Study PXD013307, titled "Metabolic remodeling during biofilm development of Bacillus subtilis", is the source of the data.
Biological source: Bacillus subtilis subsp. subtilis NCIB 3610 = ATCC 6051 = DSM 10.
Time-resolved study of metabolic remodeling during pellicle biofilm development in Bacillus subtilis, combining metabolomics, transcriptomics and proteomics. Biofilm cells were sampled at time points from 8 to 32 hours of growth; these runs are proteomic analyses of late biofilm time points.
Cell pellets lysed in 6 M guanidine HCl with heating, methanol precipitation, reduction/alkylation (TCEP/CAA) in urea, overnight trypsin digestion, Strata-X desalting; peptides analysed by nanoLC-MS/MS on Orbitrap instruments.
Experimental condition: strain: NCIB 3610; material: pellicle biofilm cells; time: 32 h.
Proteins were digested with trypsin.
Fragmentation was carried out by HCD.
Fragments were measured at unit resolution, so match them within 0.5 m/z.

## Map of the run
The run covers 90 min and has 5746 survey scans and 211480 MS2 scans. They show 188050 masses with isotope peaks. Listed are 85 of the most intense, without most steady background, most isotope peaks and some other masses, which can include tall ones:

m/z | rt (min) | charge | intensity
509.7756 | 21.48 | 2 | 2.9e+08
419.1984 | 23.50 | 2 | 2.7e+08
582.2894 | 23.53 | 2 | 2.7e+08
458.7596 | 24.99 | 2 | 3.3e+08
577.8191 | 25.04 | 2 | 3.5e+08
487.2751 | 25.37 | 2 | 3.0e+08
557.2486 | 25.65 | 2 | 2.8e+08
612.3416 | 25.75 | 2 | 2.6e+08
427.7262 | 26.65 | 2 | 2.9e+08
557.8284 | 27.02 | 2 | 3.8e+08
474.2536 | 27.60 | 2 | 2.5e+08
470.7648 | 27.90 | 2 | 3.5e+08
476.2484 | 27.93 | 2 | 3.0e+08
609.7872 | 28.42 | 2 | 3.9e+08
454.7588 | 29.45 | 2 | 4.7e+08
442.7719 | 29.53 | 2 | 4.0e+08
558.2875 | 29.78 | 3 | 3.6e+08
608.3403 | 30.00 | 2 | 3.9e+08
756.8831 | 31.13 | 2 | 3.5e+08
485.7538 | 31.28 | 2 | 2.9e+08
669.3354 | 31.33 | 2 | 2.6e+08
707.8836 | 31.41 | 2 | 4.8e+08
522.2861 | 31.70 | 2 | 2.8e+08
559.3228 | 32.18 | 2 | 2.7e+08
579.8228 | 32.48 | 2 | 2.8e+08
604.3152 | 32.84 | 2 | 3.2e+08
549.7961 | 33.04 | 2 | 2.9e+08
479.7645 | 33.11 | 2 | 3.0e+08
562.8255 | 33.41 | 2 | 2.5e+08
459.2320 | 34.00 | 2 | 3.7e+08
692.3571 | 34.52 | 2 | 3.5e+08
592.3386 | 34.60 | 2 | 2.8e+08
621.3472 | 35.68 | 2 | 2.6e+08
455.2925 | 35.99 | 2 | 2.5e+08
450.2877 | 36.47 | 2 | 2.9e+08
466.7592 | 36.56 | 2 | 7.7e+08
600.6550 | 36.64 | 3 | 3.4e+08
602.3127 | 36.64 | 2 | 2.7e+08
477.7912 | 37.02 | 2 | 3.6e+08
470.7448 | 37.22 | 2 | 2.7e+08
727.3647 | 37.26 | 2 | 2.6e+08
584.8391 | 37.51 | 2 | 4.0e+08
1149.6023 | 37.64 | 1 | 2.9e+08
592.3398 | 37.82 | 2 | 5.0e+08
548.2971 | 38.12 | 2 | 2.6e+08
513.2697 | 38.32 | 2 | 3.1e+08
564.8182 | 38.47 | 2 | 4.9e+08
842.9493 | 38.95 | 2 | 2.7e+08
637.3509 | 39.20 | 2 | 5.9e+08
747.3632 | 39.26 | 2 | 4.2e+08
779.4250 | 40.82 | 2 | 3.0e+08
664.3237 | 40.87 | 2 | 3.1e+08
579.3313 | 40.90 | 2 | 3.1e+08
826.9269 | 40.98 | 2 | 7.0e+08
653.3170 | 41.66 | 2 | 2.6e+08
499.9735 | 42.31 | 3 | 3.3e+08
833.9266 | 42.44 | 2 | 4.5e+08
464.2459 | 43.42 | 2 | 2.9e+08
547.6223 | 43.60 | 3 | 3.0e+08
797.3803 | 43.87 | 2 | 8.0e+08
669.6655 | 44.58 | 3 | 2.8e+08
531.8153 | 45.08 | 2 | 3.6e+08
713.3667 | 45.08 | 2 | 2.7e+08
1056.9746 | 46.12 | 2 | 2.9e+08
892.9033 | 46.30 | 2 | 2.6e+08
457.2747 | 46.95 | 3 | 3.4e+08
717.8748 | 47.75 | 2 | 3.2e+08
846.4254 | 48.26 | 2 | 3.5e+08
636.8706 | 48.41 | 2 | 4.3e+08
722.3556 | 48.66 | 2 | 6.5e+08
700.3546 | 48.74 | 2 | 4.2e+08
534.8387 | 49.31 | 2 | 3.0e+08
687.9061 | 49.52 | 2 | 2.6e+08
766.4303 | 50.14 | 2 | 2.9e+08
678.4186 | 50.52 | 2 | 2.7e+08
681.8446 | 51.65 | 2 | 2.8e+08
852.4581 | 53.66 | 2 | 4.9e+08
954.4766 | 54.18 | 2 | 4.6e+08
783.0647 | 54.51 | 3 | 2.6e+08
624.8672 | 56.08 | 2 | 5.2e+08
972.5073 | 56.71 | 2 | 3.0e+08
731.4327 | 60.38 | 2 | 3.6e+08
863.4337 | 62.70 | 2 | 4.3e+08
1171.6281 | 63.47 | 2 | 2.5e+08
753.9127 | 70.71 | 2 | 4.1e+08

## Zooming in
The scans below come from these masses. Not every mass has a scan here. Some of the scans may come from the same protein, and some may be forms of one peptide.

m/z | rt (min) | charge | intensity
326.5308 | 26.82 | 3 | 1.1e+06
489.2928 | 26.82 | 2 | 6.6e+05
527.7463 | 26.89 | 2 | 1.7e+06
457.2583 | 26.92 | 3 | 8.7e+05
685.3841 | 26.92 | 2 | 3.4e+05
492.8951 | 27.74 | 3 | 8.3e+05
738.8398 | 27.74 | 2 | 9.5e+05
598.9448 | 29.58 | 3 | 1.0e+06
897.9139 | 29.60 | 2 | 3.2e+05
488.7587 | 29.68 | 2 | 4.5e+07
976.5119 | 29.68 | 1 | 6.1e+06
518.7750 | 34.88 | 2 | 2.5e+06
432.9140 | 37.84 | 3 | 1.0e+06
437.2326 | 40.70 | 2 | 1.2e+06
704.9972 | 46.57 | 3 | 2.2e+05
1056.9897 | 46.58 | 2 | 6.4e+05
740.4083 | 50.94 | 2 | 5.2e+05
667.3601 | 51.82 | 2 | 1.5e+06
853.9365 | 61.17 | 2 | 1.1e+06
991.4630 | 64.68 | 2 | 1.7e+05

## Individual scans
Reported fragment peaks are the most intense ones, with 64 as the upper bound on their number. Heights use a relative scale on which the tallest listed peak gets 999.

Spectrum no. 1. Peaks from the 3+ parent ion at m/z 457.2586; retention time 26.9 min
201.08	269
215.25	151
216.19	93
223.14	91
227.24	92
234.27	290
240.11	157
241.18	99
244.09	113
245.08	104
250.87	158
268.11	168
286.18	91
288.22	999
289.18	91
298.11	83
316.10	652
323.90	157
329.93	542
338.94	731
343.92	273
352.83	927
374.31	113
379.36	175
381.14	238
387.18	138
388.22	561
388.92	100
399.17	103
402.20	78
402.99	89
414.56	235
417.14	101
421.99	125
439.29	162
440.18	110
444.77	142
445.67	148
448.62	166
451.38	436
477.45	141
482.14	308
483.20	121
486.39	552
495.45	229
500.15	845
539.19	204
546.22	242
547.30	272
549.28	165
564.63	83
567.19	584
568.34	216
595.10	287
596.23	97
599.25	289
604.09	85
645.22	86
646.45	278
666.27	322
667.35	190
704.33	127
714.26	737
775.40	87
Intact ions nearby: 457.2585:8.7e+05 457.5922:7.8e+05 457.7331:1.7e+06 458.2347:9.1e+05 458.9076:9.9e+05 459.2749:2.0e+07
Peptide call: EIRPAHALTFSK 99%
Protein: Asparagine synthetase [glutamine-hydrolyzing] 3 (asnO, O05272)
Peaks accounted for:
201.08	269	unassigned
215.25	151	unassigned
216.19	93	unassigned
223.14	91	unassigned
227.24	92	unassigned
234.27	290	unassigned
240.11	157	unassigned
241.18	99	unassigned
244.09	113	unassigned
245.08	104	unassigned
250.87	158	unassigned
268.11	168	unassigned
286.18	91	unassigned
288.22	999	unassigned
289.18	91	unassigned
298.11	83	unassigned
316.10	652	unassigned
323.90	157	unassigned
329.93	542	unassigned
338.94	731	unassigned
343.92	273	unassigned
352.83	927	b6²⁺
374.31	113	unassigned
379.36	175	unassigned
381.14	238	y3
387.18	138	unassigned
388.22	561	b7²⁺
388.92	100	unassigned
399.17	103	b3
402.20	78	y7²⁺
402.99	89	unassigned
414.56	235	unassigned
417.14	101	unassigned
421.99	125	unassigned
439.29	162	unassigned
440.18	110	unassigned
444.77	142	b8²⁺
445.67	148	unassigned
448.62	166	unassigned
451.38	436	prec-H2O³⁺
477.45	141	unassigned
482.14	308	y4
483.20	121	y4 iso1
486.39	552	y9²⁺
495.45	229	b9²⁺
500.15	845	unassigned
539.19	204	unassigned
546.22	242	unassigned
547.30	272	unassigned
549.28	165	unassigned
564.63	83	unassigned
567.19	584	b5
568.34	216	b5 iso1
595.10	287	unassigned
596.23	97	unassigned
599.25	289	unassigned
604.09	85	unassigned
645.22	86	unassigned
646.45	278	unassigned
666.27	322	y6
667.35	190	unassigned
704.33	127	b6
714.26	737	unassigned
775.40	87	b7

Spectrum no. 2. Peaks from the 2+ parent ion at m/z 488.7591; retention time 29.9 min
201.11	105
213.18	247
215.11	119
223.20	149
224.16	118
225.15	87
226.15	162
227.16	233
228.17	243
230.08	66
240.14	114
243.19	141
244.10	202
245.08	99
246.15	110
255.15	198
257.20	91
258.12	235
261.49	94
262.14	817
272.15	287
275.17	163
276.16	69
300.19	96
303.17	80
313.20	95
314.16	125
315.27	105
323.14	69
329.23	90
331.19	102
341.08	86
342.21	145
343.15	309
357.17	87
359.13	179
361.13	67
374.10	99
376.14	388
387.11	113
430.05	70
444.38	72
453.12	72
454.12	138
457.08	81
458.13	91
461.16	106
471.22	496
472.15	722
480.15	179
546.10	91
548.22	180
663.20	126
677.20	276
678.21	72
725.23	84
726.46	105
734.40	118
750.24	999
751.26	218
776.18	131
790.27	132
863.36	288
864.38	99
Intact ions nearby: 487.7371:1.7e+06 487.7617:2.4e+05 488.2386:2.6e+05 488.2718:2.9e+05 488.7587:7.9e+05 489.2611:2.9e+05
Peptide call: LLSDSWQK 99%
Protein: Asparagine synthetase [glutamine-hydrolyzing] 3 (asnO, O05272)
Peaks accounted for:
201.11	105	unassigned
213.18	247	unassigned
215.11	119	unassigned
223.20	149	unassigned
224.16	118	unassigned
225.15	87	unassigned
226.15	162	unassigned
227.16	233	b2
228.17	243	unassigned
230.08	66	unassigned
240.14	114	unassigned
243.19	141	unassigned
244.10	202	unassigned
245.08	99	unassigned
246.15	110	unassigned
255.15	198	unassigned
257.20	91	unassigned
258.12	235	y2-NH3
261.49	94	unassigned
262.14	817	unassigned
272.15	287	unassigned
275.17	163	y2
276.16	69	unassigned
300.19	96	unassigned
303.17	80	unassigned
313.20	95	unassigned
314.16	125	b3
315.27	105	unassigned
323.14	69	y5-H2O²⁺
329.23	90	unassigned
331.19	102	unassigned
341.08	86	unassigned
342.21	145	unassigned
343.15	309	unassigned
357.17	87	unassigned
359.13	179	unassigned
361.13	67	unassigned
374.10	99	unassigned
376.14	388	y6²⁺
387.11	113	unassigned
430.05	70	unassigned
444.38	72	unassigned
453.12	72	unassigned
454.12	138	unassigned
457.08	81	unassigned
458.13	91	unassigned
461.16	106	y3
471.22	496	unassigned
472.15	722	unassigned
480.15	179	unassigned
546.10	91	unassigned
548.22	180	y4
663.20	126	y5
677.20	276	unassigned
678.21	72	unassigned
725.23	84	unassigned
726.46	105	unassigned
734.40	118	unassigned
750.24	999	y6
751.26	218	y6 iso1
776.18	131	unassigned
790.27	132	unassigned
863.36	288	y7
864.38	99	y7 iso1

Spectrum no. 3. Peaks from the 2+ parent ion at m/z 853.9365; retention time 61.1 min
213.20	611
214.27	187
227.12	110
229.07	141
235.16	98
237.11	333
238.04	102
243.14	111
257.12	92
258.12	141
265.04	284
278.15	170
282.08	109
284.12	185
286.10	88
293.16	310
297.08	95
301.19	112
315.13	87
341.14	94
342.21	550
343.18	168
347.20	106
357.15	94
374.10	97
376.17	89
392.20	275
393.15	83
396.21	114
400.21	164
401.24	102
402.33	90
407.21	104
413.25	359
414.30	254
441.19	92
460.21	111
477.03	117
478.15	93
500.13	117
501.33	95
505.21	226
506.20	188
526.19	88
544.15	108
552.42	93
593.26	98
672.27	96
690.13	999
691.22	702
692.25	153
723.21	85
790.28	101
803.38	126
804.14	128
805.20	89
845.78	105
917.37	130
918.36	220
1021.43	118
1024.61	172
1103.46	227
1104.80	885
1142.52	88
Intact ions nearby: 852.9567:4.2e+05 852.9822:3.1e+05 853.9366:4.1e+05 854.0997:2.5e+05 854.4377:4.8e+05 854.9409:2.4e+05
Peptide call: LVEYVWNIPWEMK 99%
Protein: Asparagine synthetase [glutamine-hydrolyzing] 3 (asnO, O05272)
Peaks accounted for:
213.20	611	b2
214.27	187	unassigned
227.12	110	unassigned
229.07	141	unassigned
235.16	98	unassigned
237.11	333	unassigned
238.04	102	unassigned
243.14	111	unassigned
257.12	92	unassigned
258.12	141	unassigned
265.04	284	unassigned
278.15	170	y2
282.08	109	unassigned
284.12	185	unassigned
286.10	88	unassigned
293.16	310	unassigned
297.08	95	unassigned
301.19	112	unassigned
315.13	87	unassigned
341.14	94	unassigned
342.21	550	b3
343.18	168	unassigned
347.20	106	unassigned
357.15	94	unassigned
374.10	97	unassigned
376.17	89	unassigned
392.20	275	unassigned
393.15	83	unassigned
396.21	114	unassigned
400.21	164	unassigned
401.24	102	unassigned
402.33	90	unassigned
407.21	104	y3
413.25	359	unassigned
414.30	254	unassigned
441.19	92	unassigned
460.21	111	unassigned
477.03	117	unassigned
478.15	93	unassigned
500.13	117	unassigned
501.33	95	unassigned
505.21	226	b4
506.20	188	unassigned
526.19	88	unassigned
544.15	108	unassigned
552.42	93	y8²⁺
593.26	98	y4
672.27	96	y5-H2O
690.13	999	y5
691.22	702	unassigned
692.25	153	unassigned
723.21	85	unassigned
790.28	101	b6
803.38	126	y6
804.14	128	unassigned
805.20	89	unassigned
845.78	105	unassigned
917.37	130	y7
918.36	220	unassigned
1021.43	118	unassigned
1024.61	172	unassigned
1103.46	227	y8
1104.80	885	unassigned
1142.52	88	unassigned

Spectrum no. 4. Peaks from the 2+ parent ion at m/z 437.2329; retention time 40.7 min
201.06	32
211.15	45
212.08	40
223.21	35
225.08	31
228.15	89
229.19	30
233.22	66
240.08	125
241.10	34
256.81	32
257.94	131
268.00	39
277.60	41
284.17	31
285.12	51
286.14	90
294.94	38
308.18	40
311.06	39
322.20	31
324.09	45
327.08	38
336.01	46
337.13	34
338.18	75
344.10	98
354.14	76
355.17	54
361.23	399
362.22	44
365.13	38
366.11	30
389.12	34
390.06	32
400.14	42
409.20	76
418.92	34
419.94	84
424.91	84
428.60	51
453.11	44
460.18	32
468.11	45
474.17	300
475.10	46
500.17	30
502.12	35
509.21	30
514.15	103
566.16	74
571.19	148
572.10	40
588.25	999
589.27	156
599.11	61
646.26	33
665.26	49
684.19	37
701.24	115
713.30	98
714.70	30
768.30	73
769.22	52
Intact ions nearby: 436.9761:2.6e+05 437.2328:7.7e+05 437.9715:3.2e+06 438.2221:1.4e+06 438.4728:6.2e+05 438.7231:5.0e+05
Peptide call: DGLNIWR 95%
Protein: Asparagine synthetase [glutamine-hydrolyzing] 3 (asnO, O05272)
Peaks accounted for:
201.06	32	unassigned
211.15	45	unassigned
212.08	40	unassigned
223.21	35	unassigned
225.08	31	unassigned
228.15	89	unassigned
229.19	30	unassigned
233.22	66	unassigned
240.08	125	unassigned
241.10	34	unassigned
256.81	32	unassigned
257.94	131	a3
268.00	39	b3-H2O
277.60	41	unassigned
284.17	31	unassigned
285.12	51	unassigned
286.14	90	b3
294.94	38	unassigned
308.18	40	unassigned
311.06	39	unassigned
322.20	31	unassigned
324.09	45	unassigned
327.08	38	unassigned
336.01	46	unassigned
337.13	34	unassigned
338.18	75	unassigned
344.10	98	y2-NH3
354.14	76	unassigned
355.17	54	unassigned
361.23	399	y2
362.22	44	y2 iso1
365.13	38	unassigned
366.11	30	unassigned
389.12	34	unassigned
390.06	32	unassigned
400.14	42	b4
409.20	76	unassigned
418.92	34	unassigned
419.94	84	unassigned
424.91	84	unassigned
428.60	51	unassigned
453.11	44	unassigned
460.18	32	unassigned
468.11	45	unassigned
474.17	300	y3
475.10	46	y3 iso1
500.17	30	unassigned
502.12	35	unassigned
509.21	30	unassigned
514.15	103	unassigned
566.16	74	unassigned
571.19	148	y4-NH3
572.10	40	y4-NH3 iso1
588.25	999	y4
589.27	156	y4 iso1
599.11	61	unassigned
646.26	33	unassigned
665.26	49	unassigned
684.19	37	unassigned
701.24	115	y5
713.30	98	unassigned
714.70	30	unassigned
768.30	73	unassigned
769.22	52	unassigned

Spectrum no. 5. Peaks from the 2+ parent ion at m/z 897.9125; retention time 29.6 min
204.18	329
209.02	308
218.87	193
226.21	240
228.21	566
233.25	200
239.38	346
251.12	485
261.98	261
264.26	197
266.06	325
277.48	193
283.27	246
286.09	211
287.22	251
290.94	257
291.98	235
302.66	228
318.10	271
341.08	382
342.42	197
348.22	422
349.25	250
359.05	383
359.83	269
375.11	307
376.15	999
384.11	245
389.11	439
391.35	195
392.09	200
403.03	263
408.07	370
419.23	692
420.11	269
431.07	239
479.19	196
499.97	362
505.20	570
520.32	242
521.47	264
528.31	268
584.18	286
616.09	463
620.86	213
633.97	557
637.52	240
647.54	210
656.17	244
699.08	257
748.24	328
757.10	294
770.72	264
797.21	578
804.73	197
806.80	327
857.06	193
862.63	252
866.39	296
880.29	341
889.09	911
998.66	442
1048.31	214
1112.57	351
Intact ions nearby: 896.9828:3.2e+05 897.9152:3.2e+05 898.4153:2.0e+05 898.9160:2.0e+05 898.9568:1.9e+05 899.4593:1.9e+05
Peptide call: APLHTYSIDYEENDK 99%
Protein: Asparagine synthetase [glutamine-hydrolyzing] 3 (asnO, O05272)
Peaks accounted for:
204.18	329	unassigned
209.02	308	unassigned
218.87	193	unassigned
226.21	240	unassigned
228.21	566	unassigned
233.25	200	unassigned
239.38	346	unassigned
251.12	485	unassigned
261.98	261	y2
264.26	197	b3-H2O
266.06	325	unassigned
277.48	193	unassigned
283.27	246	unassigned
286.09	211	unassigned
287.22	251	unassigned
290.94	257	unassigned
291.98	235	unassigned
302.66	228	unassigned
318.10	271	unassigned
341.08	382	unassigned
342.42	197	unassigned
348.22	422	unassigned
349.25	250	unassigned
359.05	383	unassigned
359.83	269	unassigned
375.11	307	unassigned
376.15	999	y3
384.11	245	unassigned
389.11	439	unassigned
391.35	195	a4
392.09	200	unassigned
403.03	263	unassigned
408.07	370	unassigned
419.23	692	b4
420.11	269	b4 iso1
431.07	239	unassigned
479.19	196	unassigned
499.97	362	b9²⁺
505.20	570	y4
520.32	242	b5
521.47	264	unassigned
528.31	268	unassigned
584.18	286	unassigned
616.09	463	unassigned
620.86	213	unassigned
633.97	557	unassigned
637.52	240	unassigned
647.54	210	unassigned
656.17	244	unassigned
699.08	257	unassigned
748.24	328	unassigned
757.10	294	unassigned
770.72	264	unassigned
797.21	578	y6
804.73	197	unassigned
806.80	327	unassigned
857.06	193	unassigned
862.63	252	y14²⁺
866.39	296	unassigned
880.29	341	unassigned
889.09	911	prec-H2O²⁺
998.66	442	b9
1048.31	214	unassigned
1112.57	351	y9

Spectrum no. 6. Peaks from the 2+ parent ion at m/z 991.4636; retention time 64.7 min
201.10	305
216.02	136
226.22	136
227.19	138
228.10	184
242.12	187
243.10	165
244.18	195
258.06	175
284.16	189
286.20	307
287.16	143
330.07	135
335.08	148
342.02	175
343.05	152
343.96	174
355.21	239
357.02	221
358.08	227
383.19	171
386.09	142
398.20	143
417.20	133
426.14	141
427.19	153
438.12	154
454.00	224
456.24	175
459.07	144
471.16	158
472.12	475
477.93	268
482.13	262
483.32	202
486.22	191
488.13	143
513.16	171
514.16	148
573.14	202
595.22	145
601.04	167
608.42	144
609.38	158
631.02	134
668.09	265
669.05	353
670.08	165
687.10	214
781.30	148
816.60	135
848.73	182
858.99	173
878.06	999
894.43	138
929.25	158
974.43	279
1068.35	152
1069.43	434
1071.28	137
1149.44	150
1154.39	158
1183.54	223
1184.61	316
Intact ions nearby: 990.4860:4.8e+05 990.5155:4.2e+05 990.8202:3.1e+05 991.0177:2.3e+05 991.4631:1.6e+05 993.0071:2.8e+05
Peptide call: DLPGMADVDSSLLWFC[+57.0215]R 90%
Protein: Asparagine synthetase [glutamine-hydrolyzing] 3 (asnO, O05272)
Peaks accounted for:
201.10	305	a2
216.02	136	unassigned
226.22	136	unassigned
227.19	138	unassigned
228.10	184	unassigned
242.12	187	unassigned
243.10	165	unassigned
244.18	195	unassigned
258.06	175	unassigned
284.16	189	unassigned
286.20	307	unassigned
287.16	143	unassigned
330.07	135	unassigned
335.08	148	y2
342.02	175	unassigned
343.05	152	unassigned
343.96	174	unassigned
355.21	239	a4
357.02	221	unassigned
358.08	227	unassigned
383.19	171	b4
386.09	142	unassigned
398.20	143	unassigned
417.20	133	unassigned
426.14	141	unassigned
427.19	153	unassigned
438.12	154	unassigned
454.00	224	unassigned
456.24	175	unassigned
459.07	144	unassigned
471.16	158	unassigned
472.12	475	unassigned
477.93	268	unassigned
482.13	262	y3
483.32	202	unassigned
486.22	191	a5
488.13	143	unassigned
513.16	171	unassigned
514.16	148	unassigned
573.14	202	unassigned
595.22	145	unassigned
601.04	167	unassigned
608.42	144	unassigned
609.38	158	unassigned
631.02	134	unassigned
668.09	265	y4
669.05	353	unassigned
670.08	165	unassigned
687.10	214	unassigned
781.30	148	y5
816.60	135	unassigned
848.73	182	unassigned
858.99	173	unassigned
878.06	999	unassigned
894.43	138	y6
929.25	158	unassigned
974.43	279	unassigned
1068.35	152	y8
1069.43	434	unassigned
1071.28	137	unassigned
1149.44	150	unassigned
1154.39	158	unassigned
1183.54	223	y9 or b12-H2O
1184.61	316	unassigned

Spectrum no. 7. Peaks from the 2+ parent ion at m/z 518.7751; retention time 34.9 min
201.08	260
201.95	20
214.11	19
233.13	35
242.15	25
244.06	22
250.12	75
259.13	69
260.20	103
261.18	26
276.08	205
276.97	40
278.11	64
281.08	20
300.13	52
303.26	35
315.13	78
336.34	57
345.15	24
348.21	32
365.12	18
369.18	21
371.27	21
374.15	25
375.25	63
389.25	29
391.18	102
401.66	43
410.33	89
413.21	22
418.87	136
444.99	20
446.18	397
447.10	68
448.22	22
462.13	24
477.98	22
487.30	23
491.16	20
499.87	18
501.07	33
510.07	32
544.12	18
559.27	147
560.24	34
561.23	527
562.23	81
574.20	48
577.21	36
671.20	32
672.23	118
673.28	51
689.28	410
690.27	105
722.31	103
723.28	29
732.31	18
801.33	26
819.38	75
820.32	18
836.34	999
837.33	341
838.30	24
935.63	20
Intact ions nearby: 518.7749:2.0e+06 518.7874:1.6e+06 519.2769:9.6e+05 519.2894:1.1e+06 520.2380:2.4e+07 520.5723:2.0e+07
Peptide call: SLFQDAVTR 99%
Protein: Asparagine synthetase [glutamine-hydrolyzing] 3 (asnO, O05272)
Peaks accounted for:
201.08	260	b2
201.95	20	unassigned
214.11	19	unassigned
233.13	35	unassigned
242.15	25	unassigned
244.06	22	unassigned
250.12	75	unassigned
259.13	69	y2-NH3
260.20	103	unassigned
261.18	26	unassigned
276.08	205	y2
276.97	40	unassigned
278.11	64	unassigned
281.08	20	y5²⁺
300.13	52	unassigned
303.26	35	unassigned
315.13	78	unassigned
336.34	57	unassigned
345.15	24	y6²⁺
348.21	32	b3
365.12	18	unassigned
369.18	21	unassigned
371.27	21	unassigned
374.15	25	unassigned
375.25	63	y3
389.25	29	unassigned
391.18	102	unassigned
401.66	43	unassigned
410.33	89	unassigned
413.21	22	unassigned
418.87	136	y7²⁺
444.99	20	unassigned
446.18	397	y4
447.10	68	y4 iso1
448.22	22	unassigned
462.13	24	unassigned
477.98	22	unassigned
487.30	23	unassigned
491.16	20	unassigned
499.87	18	unassigned
501.07	33	unassigned
510.07	32	unassigned
544.12	18	unassigned
559.27	147	unassigned
560.24	34	unassigned
561.23	527	y5
562.23	81	y5 iso1
574.20	48	b5-NH3
577.21	36	unassigned
671.20	32	y6-H2O
672.23	118	y6-NH3
673.28	51	y6-NH3 iso1
689.28	410	y6
690.27	105	y6 iso1
722.31	103	unassigned
723.28	29	unassigned
732.31	18	unassigned
801.33	26	unassigned
819.38	75	y7-NH3
820.32	18	y7-NH3 iso1
836.34	999	y7
837.33	341	y7 iso1
838.30	24	unassigned
935.63	20	unassigned

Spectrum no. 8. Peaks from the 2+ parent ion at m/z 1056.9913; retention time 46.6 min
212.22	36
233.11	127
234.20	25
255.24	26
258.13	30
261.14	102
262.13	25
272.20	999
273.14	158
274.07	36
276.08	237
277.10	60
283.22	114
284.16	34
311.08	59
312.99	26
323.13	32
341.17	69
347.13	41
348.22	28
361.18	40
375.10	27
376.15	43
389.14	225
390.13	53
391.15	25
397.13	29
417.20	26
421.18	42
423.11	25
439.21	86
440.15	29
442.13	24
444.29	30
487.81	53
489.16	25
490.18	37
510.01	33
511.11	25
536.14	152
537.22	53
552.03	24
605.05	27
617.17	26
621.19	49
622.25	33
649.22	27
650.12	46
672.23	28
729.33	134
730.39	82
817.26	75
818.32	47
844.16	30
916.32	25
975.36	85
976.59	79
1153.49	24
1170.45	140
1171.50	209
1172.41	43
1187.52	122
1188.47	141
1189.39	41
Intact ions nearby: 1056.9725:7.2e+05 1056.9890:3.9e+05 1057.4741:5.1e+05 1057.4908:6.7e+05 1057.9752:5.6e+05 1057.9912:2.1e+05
Peptide call: YFQASAFQPNDDGPWIEK 99%
Protein: Asparagine synthetase [glutamine-hydrolyzing] 3 (asnO, O05272)
Peaks accounted for:
212.22	36	unassigned
233.11	127	unassigned
234.20	25	unassigned
255.24	26	unassigned
258.13	30	y2-H2O
261.14	102	unassigned
262.13	25	unassigned
272.20	999	unassigned
273.14	158	unassigned
274.07	36	unassigned
276.08	237	y2
277.10	60	unassigned
283.22	114	a2
284.16	34	unassigned
311.08	59	b2
312.99	26	unassigned
323.13	32	unassigned
341.17	69	unassigned
347.13	41	unassigned
348.22	28	unassigned
361.18	40	unassigned
375.10	27	unassigned
376.15	43	unassigned
389.14	225	y3
390.13	53	y3 iso1
391.15	25	unassigned
397.13	29	unassigned
417.20	26	unassigned
421.18	42	b3-H2O
423.11	25	unassigned
439.21	86	b3
440.15	29	b3 iso1
442.13	24	unassigned
444.29	30	unassigned
487.81	53	unassigned
489.16	25	unassigned
490.18	37	unassigned
510.01	33	unassigned
511.11	25	unassigned
536.14	152	unassigned
537.22	53	unassigned
552.03	24	unassigned
605.05	27	unassigned
617.17	26	unassigned
621.19	49	unassigned
622.25	33	unassigned
649.22	27	unassigned
650.12	46	unassigned
672.23	28	y5
729.33	134	y6
730.39	82	y6 iso1
817.26	75	unassigned
818.32	47	unassigned
844.16	30	unassigned
916.32	25	unassigned
975.36	85	y17²⁺
976.59	79	unassigned
1153.49	24	y10-NH3
1170.45	140	y10
1171.50	209	unassigned
1172.41	43	unassigned
1187.52	122	unassigned
1188.47	141	unassigned
1189.39	41	unassigned

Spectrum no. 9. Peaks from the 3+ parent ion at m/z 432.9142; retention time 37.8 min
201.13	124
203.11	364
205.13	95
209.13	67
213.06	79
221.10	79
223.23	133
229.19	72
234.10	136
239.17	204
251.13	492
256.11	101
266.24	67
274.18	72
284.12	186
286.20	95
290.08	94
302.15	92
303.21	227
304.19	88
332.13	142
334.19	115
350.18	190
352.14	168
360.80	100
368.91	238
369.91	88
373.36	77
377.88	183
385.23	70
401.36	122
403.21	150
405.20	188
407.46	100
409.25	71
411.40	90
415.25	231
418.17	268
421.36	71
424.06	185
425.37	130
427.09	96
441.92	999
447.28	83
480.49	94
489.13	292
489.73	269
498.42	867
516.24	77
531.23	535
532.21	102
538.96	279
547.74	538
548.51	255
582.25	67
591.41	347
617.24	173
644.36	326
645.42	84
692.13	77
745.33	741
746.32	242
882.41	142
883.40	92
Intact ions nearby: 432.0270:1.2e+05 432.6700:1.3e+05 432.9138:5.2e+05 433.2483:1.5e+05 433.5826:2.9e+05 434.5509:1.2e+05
Peptide call: DSVLHTLLDRK 99%
Protein: Asparagine synthetase [glutamine-hydrolyzing] 3 (asnO, O05272)
Peaks accounted for:
201.13	124	unassigned
203.11	364	b2
205.13	95	unassigned
209.13	67	unassigned
213.06	79	unassigned
221.10	79	unassigned
223.23	133	unassigned
229.19	72	unassigned
234.10	136	unassigned
239.17	204	unassigned
251.13	492	unassigned
256.11	101	unassigned
266.24	67	y4²⁺
274.18	72	a3
284.12	186	b3-H2O
286.20	95	unassigned
290.08	94	unassigned
302.15	92	b3
303.21	227	y2
304.19	88	unassigned
332.13	142	unassigned
334.19	115	unassigned
350.18	190	unassigned
352.14	168	unassigned
360.80	100	unassigned
368.91	238	unassigned
369.91	88	unassigned
373.36	77	y6²⁺
377.88	183	unassigned
385.23	70	unassigned
401.36	122	unassigned
403.21	150	unassigned
405.20	188	unassigned
407.46	100	unassigned
409.25	71	unassigned
411.40	90	unassigned
415.25	231	b4
418.17	268	y3
421.36	71	unassigned
424.06	185	unassigned
425.37	130	unassigned
427.09	96	prec-H2O³⁺
441.92	999	y7²⁺
447.28	83	unassigned
480.49	94	unassigned
489.13	292	unassigned
489.73	269	unassigned
498.42	867	y8²⁺
516.24	77	unassigned
531.23	535	y4
532.21	102	y4 iso1
538.96	279	unassigned
547.74	538	y9²⁺
548.51	255	unassigned
582.25	67	unassigned
591.41	347	y10²⁺
617.24	173	unassigned
644.36	326	y5
645.42	84	y5 iso1
692.13	77	unassigned
745.33	741	y6
746.32	242	y6 iso1
882.41	142	y7
883.40	92	y7 iso1

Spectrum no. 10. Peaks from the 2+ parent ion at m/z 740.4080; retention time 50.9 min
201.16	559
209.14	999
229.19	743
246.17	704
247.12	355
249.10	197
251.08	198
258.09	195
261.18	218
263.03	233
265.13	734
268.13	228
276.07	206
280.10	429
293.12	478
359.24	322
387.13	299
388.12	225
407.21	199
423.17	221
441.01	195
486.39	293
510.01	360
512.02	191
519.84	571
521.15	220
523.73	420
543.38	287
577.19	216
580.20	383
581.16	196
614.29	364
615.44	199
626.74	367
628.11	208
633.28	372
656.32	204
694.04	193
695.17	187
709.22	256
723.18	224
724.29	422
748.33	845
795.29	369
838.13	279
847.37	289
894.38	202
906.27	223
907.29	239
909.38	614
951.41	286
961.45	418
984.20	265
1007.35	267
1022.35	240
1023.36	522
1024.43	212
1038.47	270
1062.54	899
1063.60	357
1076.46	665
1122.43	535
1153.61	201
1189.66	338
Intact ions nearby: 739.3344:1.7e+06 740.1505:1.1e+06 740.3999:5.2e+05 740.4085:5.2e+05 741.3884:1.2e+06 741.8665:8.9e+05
Peptide call: DLVDHLEEAVLVK 98%
Protein: Asparagine synthetase [glutamine-hydrolyzing] 3 (asnO, O05272)
Peaks accounted for:
201.16	559	a2
209.14	999	unassigned
229.19	743	b2
246.17	704	y2
247.12	355	unassigned
249.10	197	unassigned
251.08	198	unassigned
258.09	195	unassigned
261.18	218	unassigned
263.03	233	unassigned
265.13	734	unassigned
268.13	228	unassigned
276.07	206	unassigned
280.10	429	unassigned
293.12	478	unassigned
359.24	322	y3
387.13	299	unassigned
388.12	225	unassigned
407.21	199	unassigned
423.17	221	unassigned
441.01	195	unassigned
486.39	293	unassigned
510.01	360	unassigned
512.02	191	unassigned
519.84	571	unassigned
521.15	220	unassigned
523.73	420	unassigned
543.38	287	unassigned
577.19	216	unassigned
580.20	383	b5
581.16	196	b5 iso1
614.29	364	unassigned
615.44	199	unassigned
626.74	367	y11²⁺
628.11	208	unassigned
633.28	372	unassigned
656.32	204	unassigned
694.04	193	unassigned
695.17	187	unassigned
709.22	256	unassigned
723.18	224	unassigned
724.29	422	unassigned
748.33	845	unassigned
795.29	369	unassigned
838.13	279	unassigned
847.37	289	unassigned
894.38	202	unassigned
906.27	223	unassigned
907.29	239	unassigned
909.38	614	unassigned
951.41	286	b8
961.45	418	unassigned
984.20	265	unassigned
1007.35	267	unassigned
1022.35	240	b9
1023.36	522	unassigned
1024.43	212	unassigned
1038.47	270	unassigned
1062.54	899	unassigned
1063.60	357	unassigned
1076.46	665	unassigned
1122.43	535	unassigned
1153.61	201	unassigned
1189.66	338	unassigned

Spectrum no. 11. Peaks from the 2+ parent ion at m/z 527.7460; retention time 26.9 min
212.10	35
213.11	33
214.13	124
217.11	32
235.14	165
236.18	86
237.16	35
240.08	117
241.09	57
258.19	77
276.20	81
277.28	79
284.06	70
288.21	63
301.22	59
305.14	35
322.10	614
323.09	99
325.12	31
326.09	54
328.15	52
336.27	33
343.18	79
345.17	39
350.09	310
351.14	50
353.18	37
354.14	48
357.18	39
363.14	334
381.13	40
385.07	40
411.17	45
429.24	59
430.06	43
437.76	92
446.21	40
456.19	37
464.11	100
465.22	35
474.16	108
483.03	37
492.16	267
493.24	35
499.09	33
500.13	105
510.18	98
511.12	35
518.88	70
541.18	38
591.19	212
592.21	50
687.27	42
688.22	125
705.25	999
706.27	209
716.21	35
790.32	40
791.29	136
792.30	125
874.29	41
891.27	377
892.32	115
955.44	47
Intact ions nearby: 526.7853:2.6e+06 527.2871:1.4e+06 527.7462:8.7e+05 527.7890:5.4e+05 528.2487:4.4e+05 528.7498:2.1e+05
Peptide call: YWNVESEK 99%
Protein: Asparagine synthetase [glutamine-hydrolyzing] 3 (asnO, O05272)
Peaks accounted for:
212.10	35	unassigned
213.11	33	unassigned
214.13	124	unassigned
217.11	32	unassigned
235.14	165	unassigned
236.18	86	unassigned
237.16	35	unassigned
240.08	117	unassigned
241.09	57	unassigned
258.19	77	unassigned
276.20	81	y2
277.28	79	unassigned
284.06	70	unassigned
288.21	63	unassigned
301.22	59	unassigned
305.14	35	unassigned
322.10	614	a2
323.09	99	unassigned
325.12	31	unassigned
326.09	54	unassigned
328.15	52	unassigned
336.27	33	unassigned
343.18	79	unassigned
345.17	39	y3-H2O
350.09	310	b2
351.14	50	b2 iso1
353.18	37	unassigned
354.14	48	unassigned
357.18	39	unassigned
363.14	334	y3
381.13	40	unassigned
385.07	40	unassigned
411.17	45	unassigned
429.24	59	unassigned
430.06	43	unassigned
437.76	92	unassigned
446.21	40	unassigned
456.19	37	unassigned
464.11	100	b3
465.22	35	b3 iso1
474.16	108	y4-H2O
483.03	37	unassigned
492.16	267	y4
493.24	35	y4 iso1
499.09	33	unassigned
500.13	105	unassigned
510.18	98	unassigned
511.12	35	unassigned
518.88	70	unassigned
541.18	38	unassigned
591.19	212	y5
592.21	50	y5 iso1
687.27	42	y6-H2O
688.22	125	y6-NH3
705.25	999	y6
706.27	209	y6 iso1
716.21	35	unassigned
790.32	40	unassigned
791.29	136	unassigned
792.30	125	unassigned
874.29	41	y7-NH3
891.27	377	y7
892.32	115	y7 iso1
955.44	47	unassigned

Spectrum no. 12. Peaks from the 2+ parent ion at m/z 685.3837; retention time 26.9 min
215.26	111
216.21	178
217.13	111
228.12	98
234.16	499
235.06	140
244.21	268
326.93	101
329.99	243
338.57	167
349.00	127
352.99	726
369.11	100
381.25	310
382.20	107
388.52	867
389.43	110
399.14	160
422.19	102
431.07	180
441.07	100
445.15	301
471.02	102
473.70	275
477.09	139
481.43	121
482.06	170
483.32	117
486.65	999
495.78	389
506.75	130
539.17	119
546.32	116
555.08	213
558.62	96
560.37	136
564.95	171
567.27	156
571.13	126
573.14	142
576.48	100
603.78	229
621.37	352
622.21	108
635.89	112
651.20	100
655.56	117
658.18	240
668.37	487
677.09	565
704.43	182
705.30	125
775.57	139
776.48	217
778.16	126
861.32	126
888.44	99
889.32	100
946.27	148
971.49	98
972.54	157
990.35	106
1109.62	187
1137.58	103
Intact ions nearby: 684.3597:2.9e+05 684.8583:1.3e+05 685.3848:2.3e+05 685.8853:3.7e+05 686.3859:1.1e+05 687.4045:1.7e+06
Same neutral mass as scan 1, in a different charge state and at about the same time. Recurring here: that scan's b3, b5, b6, b6²⁺, b7, b7²⁺, y3 and y9²⁺.
Peptide call: EIRPAHALTFSK 98%
Protein: Asparagine synthetase [glutamine-hydrolyzing] 3 (asnO, O05272)
Peaks accounted for:
215.26	111	unassigned
216.21	178	unassigned
217.13	111	unassigned
228.12	98	unassigned
234.16	499	y2
235.06	140	unassigned
244.21	268	unassigned
326.93	101	unassigned
329.99	243	unassigned
338.57	167	unassigned
349.00	127	unassigned
352.99	726	b6²⁺
369.11	100	unassigned
381.25	310	y3
382.20	107	unassigned
388.52	867	b7²⁺
389.43	110	unassigned
399.14	160	b3
422.19	102	unassigned
431.07	180	unassigned
441.07	100	unassigned
445.15	301	unassigned
471.02	102	unassigned
473.70	275	unassigned
477.09	139	unassigned
481.43	121	unassigned
482.06	170	unassigned
483.32	117	unassigned
486.65	999	y9²⁺
495.78	389	unassigned
506.75	130	unassigned
539.17	119	unassigned
546.32	116	unassigned
555.08	213	unassigned
558.62	96	unassigned
560.37	136	unassigned
564.95	171	unassigned
567.27	156	b5
571.13	126	unassigned
573.14	142	unassigned
576.48	100	unassigned
603.78	229	unassigned
621.37	352	unassigned
622.21	108	unassigned
635.89	112	unassigned
651.20	100	unassigned
655.56	117	unassigned
658.18	240	unassigned
668.37	487	unassigned
677.09	565	unassigned
704.43	182	b6
705.30	125	unassigned
775.57	139	b7
776.48	217	unassigned
778.16	126	unassigned
861.32	126	unassigned
888.44	99	b8
889.32	100	unassigned
946.27	148	unassigned
971.49	98	y9
972.54	157	b9-NH3
990.35	106	unassigned
1109.62	187	y10-H2O
1137.58	103	unassigned

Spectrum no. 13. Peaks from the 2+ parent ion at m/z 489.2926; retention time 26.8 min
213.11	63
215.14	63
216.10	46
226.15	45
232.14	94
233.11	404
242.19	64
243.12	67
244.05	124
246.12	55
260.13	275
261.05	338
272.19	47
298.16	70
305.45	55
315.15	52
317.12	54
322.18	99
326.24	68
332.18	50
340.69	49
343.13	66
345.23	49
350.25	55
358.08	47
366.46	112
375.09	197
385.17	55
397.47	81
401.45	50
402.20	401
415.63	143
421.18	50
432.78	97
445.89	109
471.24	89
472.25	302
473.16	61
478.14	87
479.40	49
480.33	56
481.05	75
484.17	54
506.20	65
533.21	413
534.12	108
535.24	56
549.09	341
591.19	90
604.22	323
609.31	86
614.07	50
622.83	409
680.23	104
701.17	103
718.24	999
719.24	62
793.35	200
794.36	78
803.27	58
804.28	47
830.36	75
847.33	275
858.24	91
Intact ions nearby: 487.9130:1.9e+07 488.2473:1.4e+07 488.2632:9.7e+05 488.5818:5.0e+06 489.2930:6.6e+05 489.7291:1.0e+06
Peptide call: AILAHPDIK 99%
Protein: Asparagine synthetase [glutamine-hydrolyzing] 3 (asnO, O05272)
Peaks accounted for:
213.11	63	unassigned
215.14	63	unassigned
216.10	46	unassigned
226.15	45	unassigned
232.14	94	unassigned
233.11	404	unassigned
242.19	64	unassigned
243.12	67	y2-NH3
244.05	124	unassigned
246.12	55	unassigned
260.13	275	y2
261.05	338	unassigned
272.19	47	unassigned
298.16	70	b3
305.45	55	unassigned
315.15	52	unassigned
317.12	54	unassigned
322.18	99	unassigned
326.24	68	unassigned
332.18	50	unassigned
340.69	49	unassigned
343.13	66	unassigned
345.23	49	unassigned
350.25	55	unassigned
358.08	47	y3-NH3
366.46	112	unassigned
375.09	197	y3
385.17	55	unassigned
397.47	81	y7²⁺
401.45	50	unassigned
402.20	401	unassigned
415.63	143	unassigned
421.18	50	unassigned
432.78	97	unassigned
445.89	109	unassigned
471.24	89	unassigned
472.25	302	y4
473.16	61	y4 iso1
478.14	87	unassigned
479.40	49	unassigned
480.33	56	unassigned
481.05	75	unassigned
484.17	54	unassigned
506.20	65	b5
533.21	413	unassigned
534.12	108	unassigned
535.24	56	unassigned
549.09	341	unassigned
591.19	90	y5-H2O
604.22	323	unassigned
609.31	86	y5
614.07	50	unassigned
622.83	409	unassigned
680.23	104	y6
701.17	103	unassigned
718.24	999	b7
719.24	62	b7 iso1
793.35	200	y7
794.36	78	y7 iso1
803.27	58	unassigned
804.28	47	unassigned
830.36	75	unassigned
847.33	275	unassigned
858.24	91	unassigned

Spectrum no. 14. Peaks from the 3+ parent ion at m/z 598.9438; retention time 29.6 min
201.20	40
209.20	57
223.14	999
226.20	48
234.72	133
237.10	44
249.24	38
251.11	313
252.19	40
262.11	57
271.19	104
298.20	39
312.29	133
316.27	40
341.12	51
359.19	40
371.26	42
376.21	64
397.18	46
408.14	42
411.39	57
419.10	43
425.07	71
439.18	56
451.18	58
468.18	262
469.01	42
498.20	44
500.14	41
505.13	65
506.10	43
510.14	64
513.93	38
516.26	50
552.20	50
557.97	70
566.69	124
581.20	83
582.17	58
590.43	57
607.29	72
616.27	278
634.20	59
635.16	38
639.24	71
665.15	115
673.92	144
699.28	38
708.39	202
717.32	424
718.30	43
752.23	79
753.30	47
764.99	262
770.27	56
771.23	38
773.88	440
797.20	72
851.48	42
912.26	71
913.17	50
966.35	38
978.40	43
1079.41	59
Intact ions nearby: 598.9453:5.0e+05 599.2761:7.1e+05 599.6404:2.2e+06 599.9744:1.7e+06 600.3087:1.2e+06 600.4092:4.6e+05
The same neutral mass as scan 5, in a different charge state and at about the same time. Recurring here: that scan's b4, y2, y3, y4 and y6.
Peptide call: APLHTYSIDYEENDK 90%
Protein: Asparagine synthetase [glutamine-hydrolyzing] 3 (asnO, O05272)
Peaks accounted for:
201.20	40	unassigned
209.20	57	unassigned
223.14	999	unassigned
226.20	48	unassigned
234.72	133	unassigned
237.10	44	unassigned
249.24	38	unassigned
251.11	313	unassigned
252.19	40	unassigned
262.11	57	y2
271.19	104	unassigned
298.20	39	unassigned
312.29	133	unassigned
316.27	40	unassigned
341.12	51	unassigned
359.19	40	unassigned
371.26	42	unassigned
376.21	64	y3
397.18	46	unassigned
408.14	42	unassigned
411.39	57	unassigned
419.10	43	b4
425.07	71	unassigned
439.18	56	unassigned
451.18	58	unassigned
468.18	262	unassigned
469.01	42	unassigned
498.20	44	unassigned
500.14	41	unassigned
505.13	65	y4
506.10	43	unassigned
510.14	64	unassigned
513.93	38	unassigned
516.26	50	unassigned
552.20	50	unassigned
557.97	70	unassigned
566.69	124	unassigned
581.20	83	b10²⁺
582.17	58	unassigned
590.43	57	unassigned
607.29	72	unassigned
616.27	278	y5-H2O
634.20	59	y5
635.16	38	unassigned
639.24	71	unassigned
665.15	115	b6-H2O
673.92	144	unassigned
699.28	38	unassigned
708.39	202	unassigned
717.32	424	unassigned
718.30	43	unassigned
752.23	79	unassigned
753.30	47	unassigned
764.99	262	unassigned
770.27	56	b7
771.23	38	unassigned
773.88	440	unassigned
797.20	72	y6
851.48	42	unassigned
912.26	71	y7
913.17	50	y7 iso1
966.35	38	unassigned
978.40	43	unassigned
1079.41	59	unassigned

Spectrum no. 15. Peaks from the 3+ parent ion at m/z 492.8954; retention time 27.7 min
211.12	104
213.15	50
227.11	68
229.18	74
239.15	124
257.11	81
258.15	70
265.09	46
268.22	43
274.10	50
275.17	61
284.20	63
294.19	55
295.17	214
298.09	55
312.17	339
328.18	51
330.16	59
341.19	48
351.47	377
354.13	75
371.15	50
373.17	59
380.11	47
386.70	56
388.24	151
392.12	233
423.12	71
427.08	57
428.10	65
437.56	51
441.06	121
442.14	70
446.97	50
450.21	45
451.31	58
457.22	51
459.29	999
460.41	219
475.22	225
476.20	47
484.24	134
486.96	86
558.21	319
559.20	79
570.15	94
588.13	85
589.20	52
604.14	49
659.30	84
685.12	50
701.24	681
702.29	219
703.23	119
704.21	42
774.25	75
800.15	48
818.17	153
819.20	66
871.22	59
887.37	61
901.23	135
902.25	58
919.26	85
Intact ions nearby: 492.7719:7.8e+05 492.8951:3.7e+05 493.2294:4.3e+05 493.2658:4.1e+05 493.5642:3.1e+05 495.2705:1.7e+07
Peptide call: HTDSFDDTVANVR 99%
Protein: Asparagine synthetase [glutamine-hydrolyzing] 3 (asnO, O05272)
Peaks accounted for:
211.12	104	a2
213.15	50	unassigned
227.11	68	unassigned
229.18	74	unassigned
239.15	124	b2
257.11	81	y2-NH3
258.15	70	unassigned
265.09	46	unassigned
268.22	43	unassigned
274.10	50	y2
275.17	61	unassigned
284.20	63	unassigned
294.19	55	unassigned
295.17	214	unassigned
298.09	55	unassigned
312.17	339	unassigned
328.18	51	unassigned
330.16	59	y6²⁺
341.19	48	unassigned
351.47	377	unassigned
354.13	75	b3
371.15	50	y3-NH3
373.17	59	unassigned
380.11	47	unassigned
386.70	56	unassigned
388.24	151	y3
392.12	233	unassigned
423.12	71	b4-H2O
427.08	57	unassigned
428.10	65	unassigned
437.56	51	unassigned
441.06	121	b4
442.14	70	unassigned
446.97	50	unassigned
450.21	45	unassigned
451.31	58	unassigned
457.22	51	unassigned
459.29	999	y4
460.41	219	y4 iso1
475.22	225	unassigned
476.20	47	unassigned
484.24	134	unassigned
486.96	86	prec-H2O³⁺
558.21	319	y5
559.20	79	y5 iso1
570.15	94	b5-H2O
588.13	85	b5
589.20	52	unassigned
604.14	49	unassigned
659.30	84	y6
685.12	50	unassigned
701.24	681	unassigned
702.29	219	unassigned
703.23	119	unassigned
704.21	42	unassigned
774.25	75	y7
800.15	48	unassigned
818.17	153	b7
819.20	66	b7 iso1
871.22	59	unassigned
887.37	61	unassigned
901.23	135	b8-H2O
902.25	58	b8-H2O iso1
919.26	85	b8

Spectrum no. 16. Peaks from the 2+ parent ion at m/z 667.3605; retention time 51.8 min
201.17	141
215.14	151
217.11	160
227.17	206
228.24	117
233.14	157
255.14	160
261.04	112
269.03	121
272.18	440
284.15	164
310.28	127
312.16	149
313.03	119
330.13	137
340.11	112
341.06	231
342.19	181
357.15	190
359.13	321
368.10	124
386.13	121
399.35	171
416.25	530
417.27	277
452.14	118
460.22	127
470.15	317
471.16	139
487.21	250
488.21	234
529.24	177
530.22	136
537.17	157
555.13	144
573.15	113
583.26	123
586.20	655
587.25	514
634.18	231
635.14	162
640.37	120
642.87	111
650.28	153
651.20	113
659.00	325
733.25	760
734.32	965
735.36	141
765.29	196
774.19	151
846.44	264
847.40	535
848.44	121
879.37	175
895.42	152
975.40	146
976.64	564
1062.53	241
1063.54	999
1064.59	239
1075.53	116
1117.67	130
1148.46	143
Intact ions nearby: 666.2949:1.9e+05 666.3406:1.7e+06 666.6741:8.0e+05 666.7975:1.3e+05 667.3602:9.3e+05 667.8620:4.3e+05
Peptide call: TGLSEIFGLGPSR 99%
Protein: Asparagine synthetase [glutamine-hydrolyzing] 3 (asnO, O05272)
Peaks accounted for:
201.17	141	unassigned
215.14	151	unassigned
217.11	160	unassigned
227.17	206	unassigned
228.24	117	unassigned
233.14	157	unassigned
255.14	160	unassigned
261.04	112	unassigned
269.03	121	unassigned
272.18	440	b3
284.15	164	unassigned
310.28	127	unassigned
312.16	149	unassigned
313.03	119	unassigned
330.13	137	unassigned
340.11	112	unassigned
341.06	231	b4-H2O or y3-H2O
342.19	181	unassigned
357.15	190	unassigned
359.13	321	y3 or b4
368.10	124	unassigned
386.13	121	unassigned
399.35	171	unassigned
416.25	530	y4
417.27	277	unassigned
452.14	118	unassigned
460.22	127	a5
470.15	317	b5-H2O
471.16	139	unassigned
487.21	250	unassigned
488.21	234	b5
529.24	177	y5
530.22	136	unassigned
537.17	157	unassigned
555.13	144	unassigned
573.15	113	unassigned
583.26	123	b6-H2O
586.20	655	y6
587.25	514	unassigned
634.18	231	unassigned
635.14	162	unassigned
640.37	120	unassigned
642.87	111	unassigned
650.28	153	unassigned
651.20	113	unassigned
659.00	325	unassigned
733.25	760	y7
734.32	965	unassigned
735.36	141	unassigned
765.29	196	unassigned
774.19	151	unassigned
846.44	264	y8
847.40	535	unassigned
848.44	121	unassigned
879.37	175	unassigned
895.42	152	unassigned
975.40	146	y9 or b10
976.64	564	unassigned
1062.53	241	y10
1063.54	999	unassigned
1064.59	239	unassigned
1075.53	116	unassigned
1117.67	130	unassigned
1148.46	143	unassigned

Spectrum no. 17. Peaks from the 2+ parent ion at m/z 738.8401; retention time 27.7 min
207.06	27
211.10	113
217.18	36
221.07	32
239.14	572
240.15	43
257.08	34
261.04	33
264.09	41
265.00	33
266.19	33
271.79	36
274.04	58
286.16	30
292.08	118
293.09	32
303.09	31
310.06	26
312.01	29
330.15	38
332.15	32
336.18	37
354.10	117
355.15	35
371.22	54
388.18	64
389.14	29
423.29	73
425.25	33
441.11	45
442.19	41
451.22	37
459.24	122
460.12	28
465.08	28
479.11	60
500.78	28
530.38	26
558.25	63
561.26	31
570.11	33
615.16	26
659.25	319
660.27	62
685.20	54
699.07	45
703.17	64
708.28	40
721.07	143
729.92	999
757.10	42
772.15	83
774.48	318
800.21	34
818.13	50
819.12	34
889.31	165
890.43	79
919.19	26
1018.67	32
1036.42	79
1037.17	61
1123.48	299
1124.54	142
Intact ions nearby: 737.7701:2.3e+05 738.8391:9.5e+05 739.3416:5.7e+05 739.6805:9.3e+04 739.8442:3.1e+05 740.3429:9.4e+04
The same neutral mass as scan 15, in a different charge state and at about the same time. Recurring here: that scan's b8, y2, y3, y4, y5, y6, y6²⁺ and y7.
Peptide call: HTDSFDDTVANVR 99%
Protein: Asparagine synthetase [glutamine-hydrolyzing] 3 (asnO, O05272)
Peaks accounted for:
207.06	27	unassigned
211.10	113	a2
217.18	36	unassigned
221.07	32	b2-H2O
239.14	572	b2
240.15	43	unassigned
257.08	34	y2-NH3
261.04	33	unassigned
264.09	41	unassigned
265.00	33	unassigned
266.19	33	unassigned
271.79	36	unassigned
274.04	58	y2
286.16	30	unassigned
292.08	118	unassigned
293.09	32	unassigned
303.09	31	unassigned
310.06	26	unassigned
312.01	29	unassigned
330.15	38	y6²⁺
332.15	32	unassigned
336.18	37	b3-H2O
354.10	117	b3
355.15	35	b3 iso1
371.22	54	y3-NH3
388.18	64	y3
389.14	29	unassigned
423.29	73	unassigned
425.25	33	unassigned
441.11	45	b4
442.19	41	unassigned
451.22	37	unassigned
459.24	122	y4
460.12	28	y4 iso1
465.08	28	unassigned
479.11	60	unassigned
500.78	28	unassigned
530.38	26	unassigned
558.25	63	y5
561.26	31	unassigned
570.11	33	b5-H2O
615.16	26	unassigned
659.25	319	y6
660.27	62	y6 iso1
685.20	54	b6-H2O
699.07	45	unassigned
703.17	64	b6
708.28	40	unassigned
721.07	143	unassigned
729.92	999	prec-H2O²⁺
757.10	42	unassigned
772.15	83	unassigned
774.48	318	y7
800.21	34	b7-H2O
818.13	50	unassigned
819.12	34	unassigned
889.31	165	y8
890.43	79	y8 iso1
919.19	26	b8
1018.67	32	unassigned
1036.42	79	y9
1037.17	61	unassigned
1123.48	299	y10
1124.54	142	y10 iso1

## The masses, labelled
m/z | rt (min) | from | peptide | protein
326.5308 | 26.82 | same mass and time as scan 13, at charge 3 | AILAHPDIK | asnO
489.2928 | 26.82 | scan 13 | AILAHPDIK | asnO
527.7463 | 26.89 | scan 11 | YWNVESEK | asnO
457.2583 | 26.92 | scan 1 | EIRPAHALTFSK | asnO
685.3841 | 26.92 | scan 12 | EIRPAHALTFSK | asnO
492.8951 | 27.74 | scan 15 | HTDSFDDTVANVR | asnO
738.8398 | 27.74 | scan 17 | HTDSFDDTVANVR | asnO
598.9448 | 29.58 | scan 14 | APLHTYSIDYEENDK | asnO
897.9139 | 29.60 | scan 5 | APLHTYSIDYEENDK | asnO
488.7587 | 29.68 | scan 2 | LLSDSWQK | asnO
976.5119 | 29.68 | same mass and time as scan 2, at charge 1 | LLSDSWQK | asnO
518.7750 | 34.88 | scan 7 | SLFQDAVTR | asnO
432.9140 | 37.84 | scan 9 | DSVLHTLLDRK | asnO
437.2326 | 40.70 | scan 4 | DGLNIWR | asnO
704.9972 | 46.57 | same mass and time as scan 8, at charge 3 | YFQASAFQPNDDGPWIEK | asnO
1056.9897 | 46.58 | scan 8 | YFQASAFQPNDDGPWIEK | asnO
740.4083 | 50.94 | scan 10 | DLVDHLEEAVLVK | asnO
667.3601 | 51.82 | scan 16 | TGLSEIFGLGPSR | asnO
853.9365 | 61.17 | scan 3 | LVEYVWNIPWEMK | asnO
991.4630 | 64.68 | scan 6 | DLPGMADVDSSLLWFC[+57.0215]R | asnO

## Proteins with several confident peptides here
- Scans 1, 2, 3, 4, 5, 6, 7, 8, 9, 10, 11, 12, 13, 14, 15, 16 and 17: 14 peptides of Asparagine synthetase [glutamine-hydrolyzing] 3 (asnO, O05272). These scans cover residues 166-174, 180-192, 204-252, 287-319, 337-366, 412-419, 490-502 and 556-566 of its 614 residues.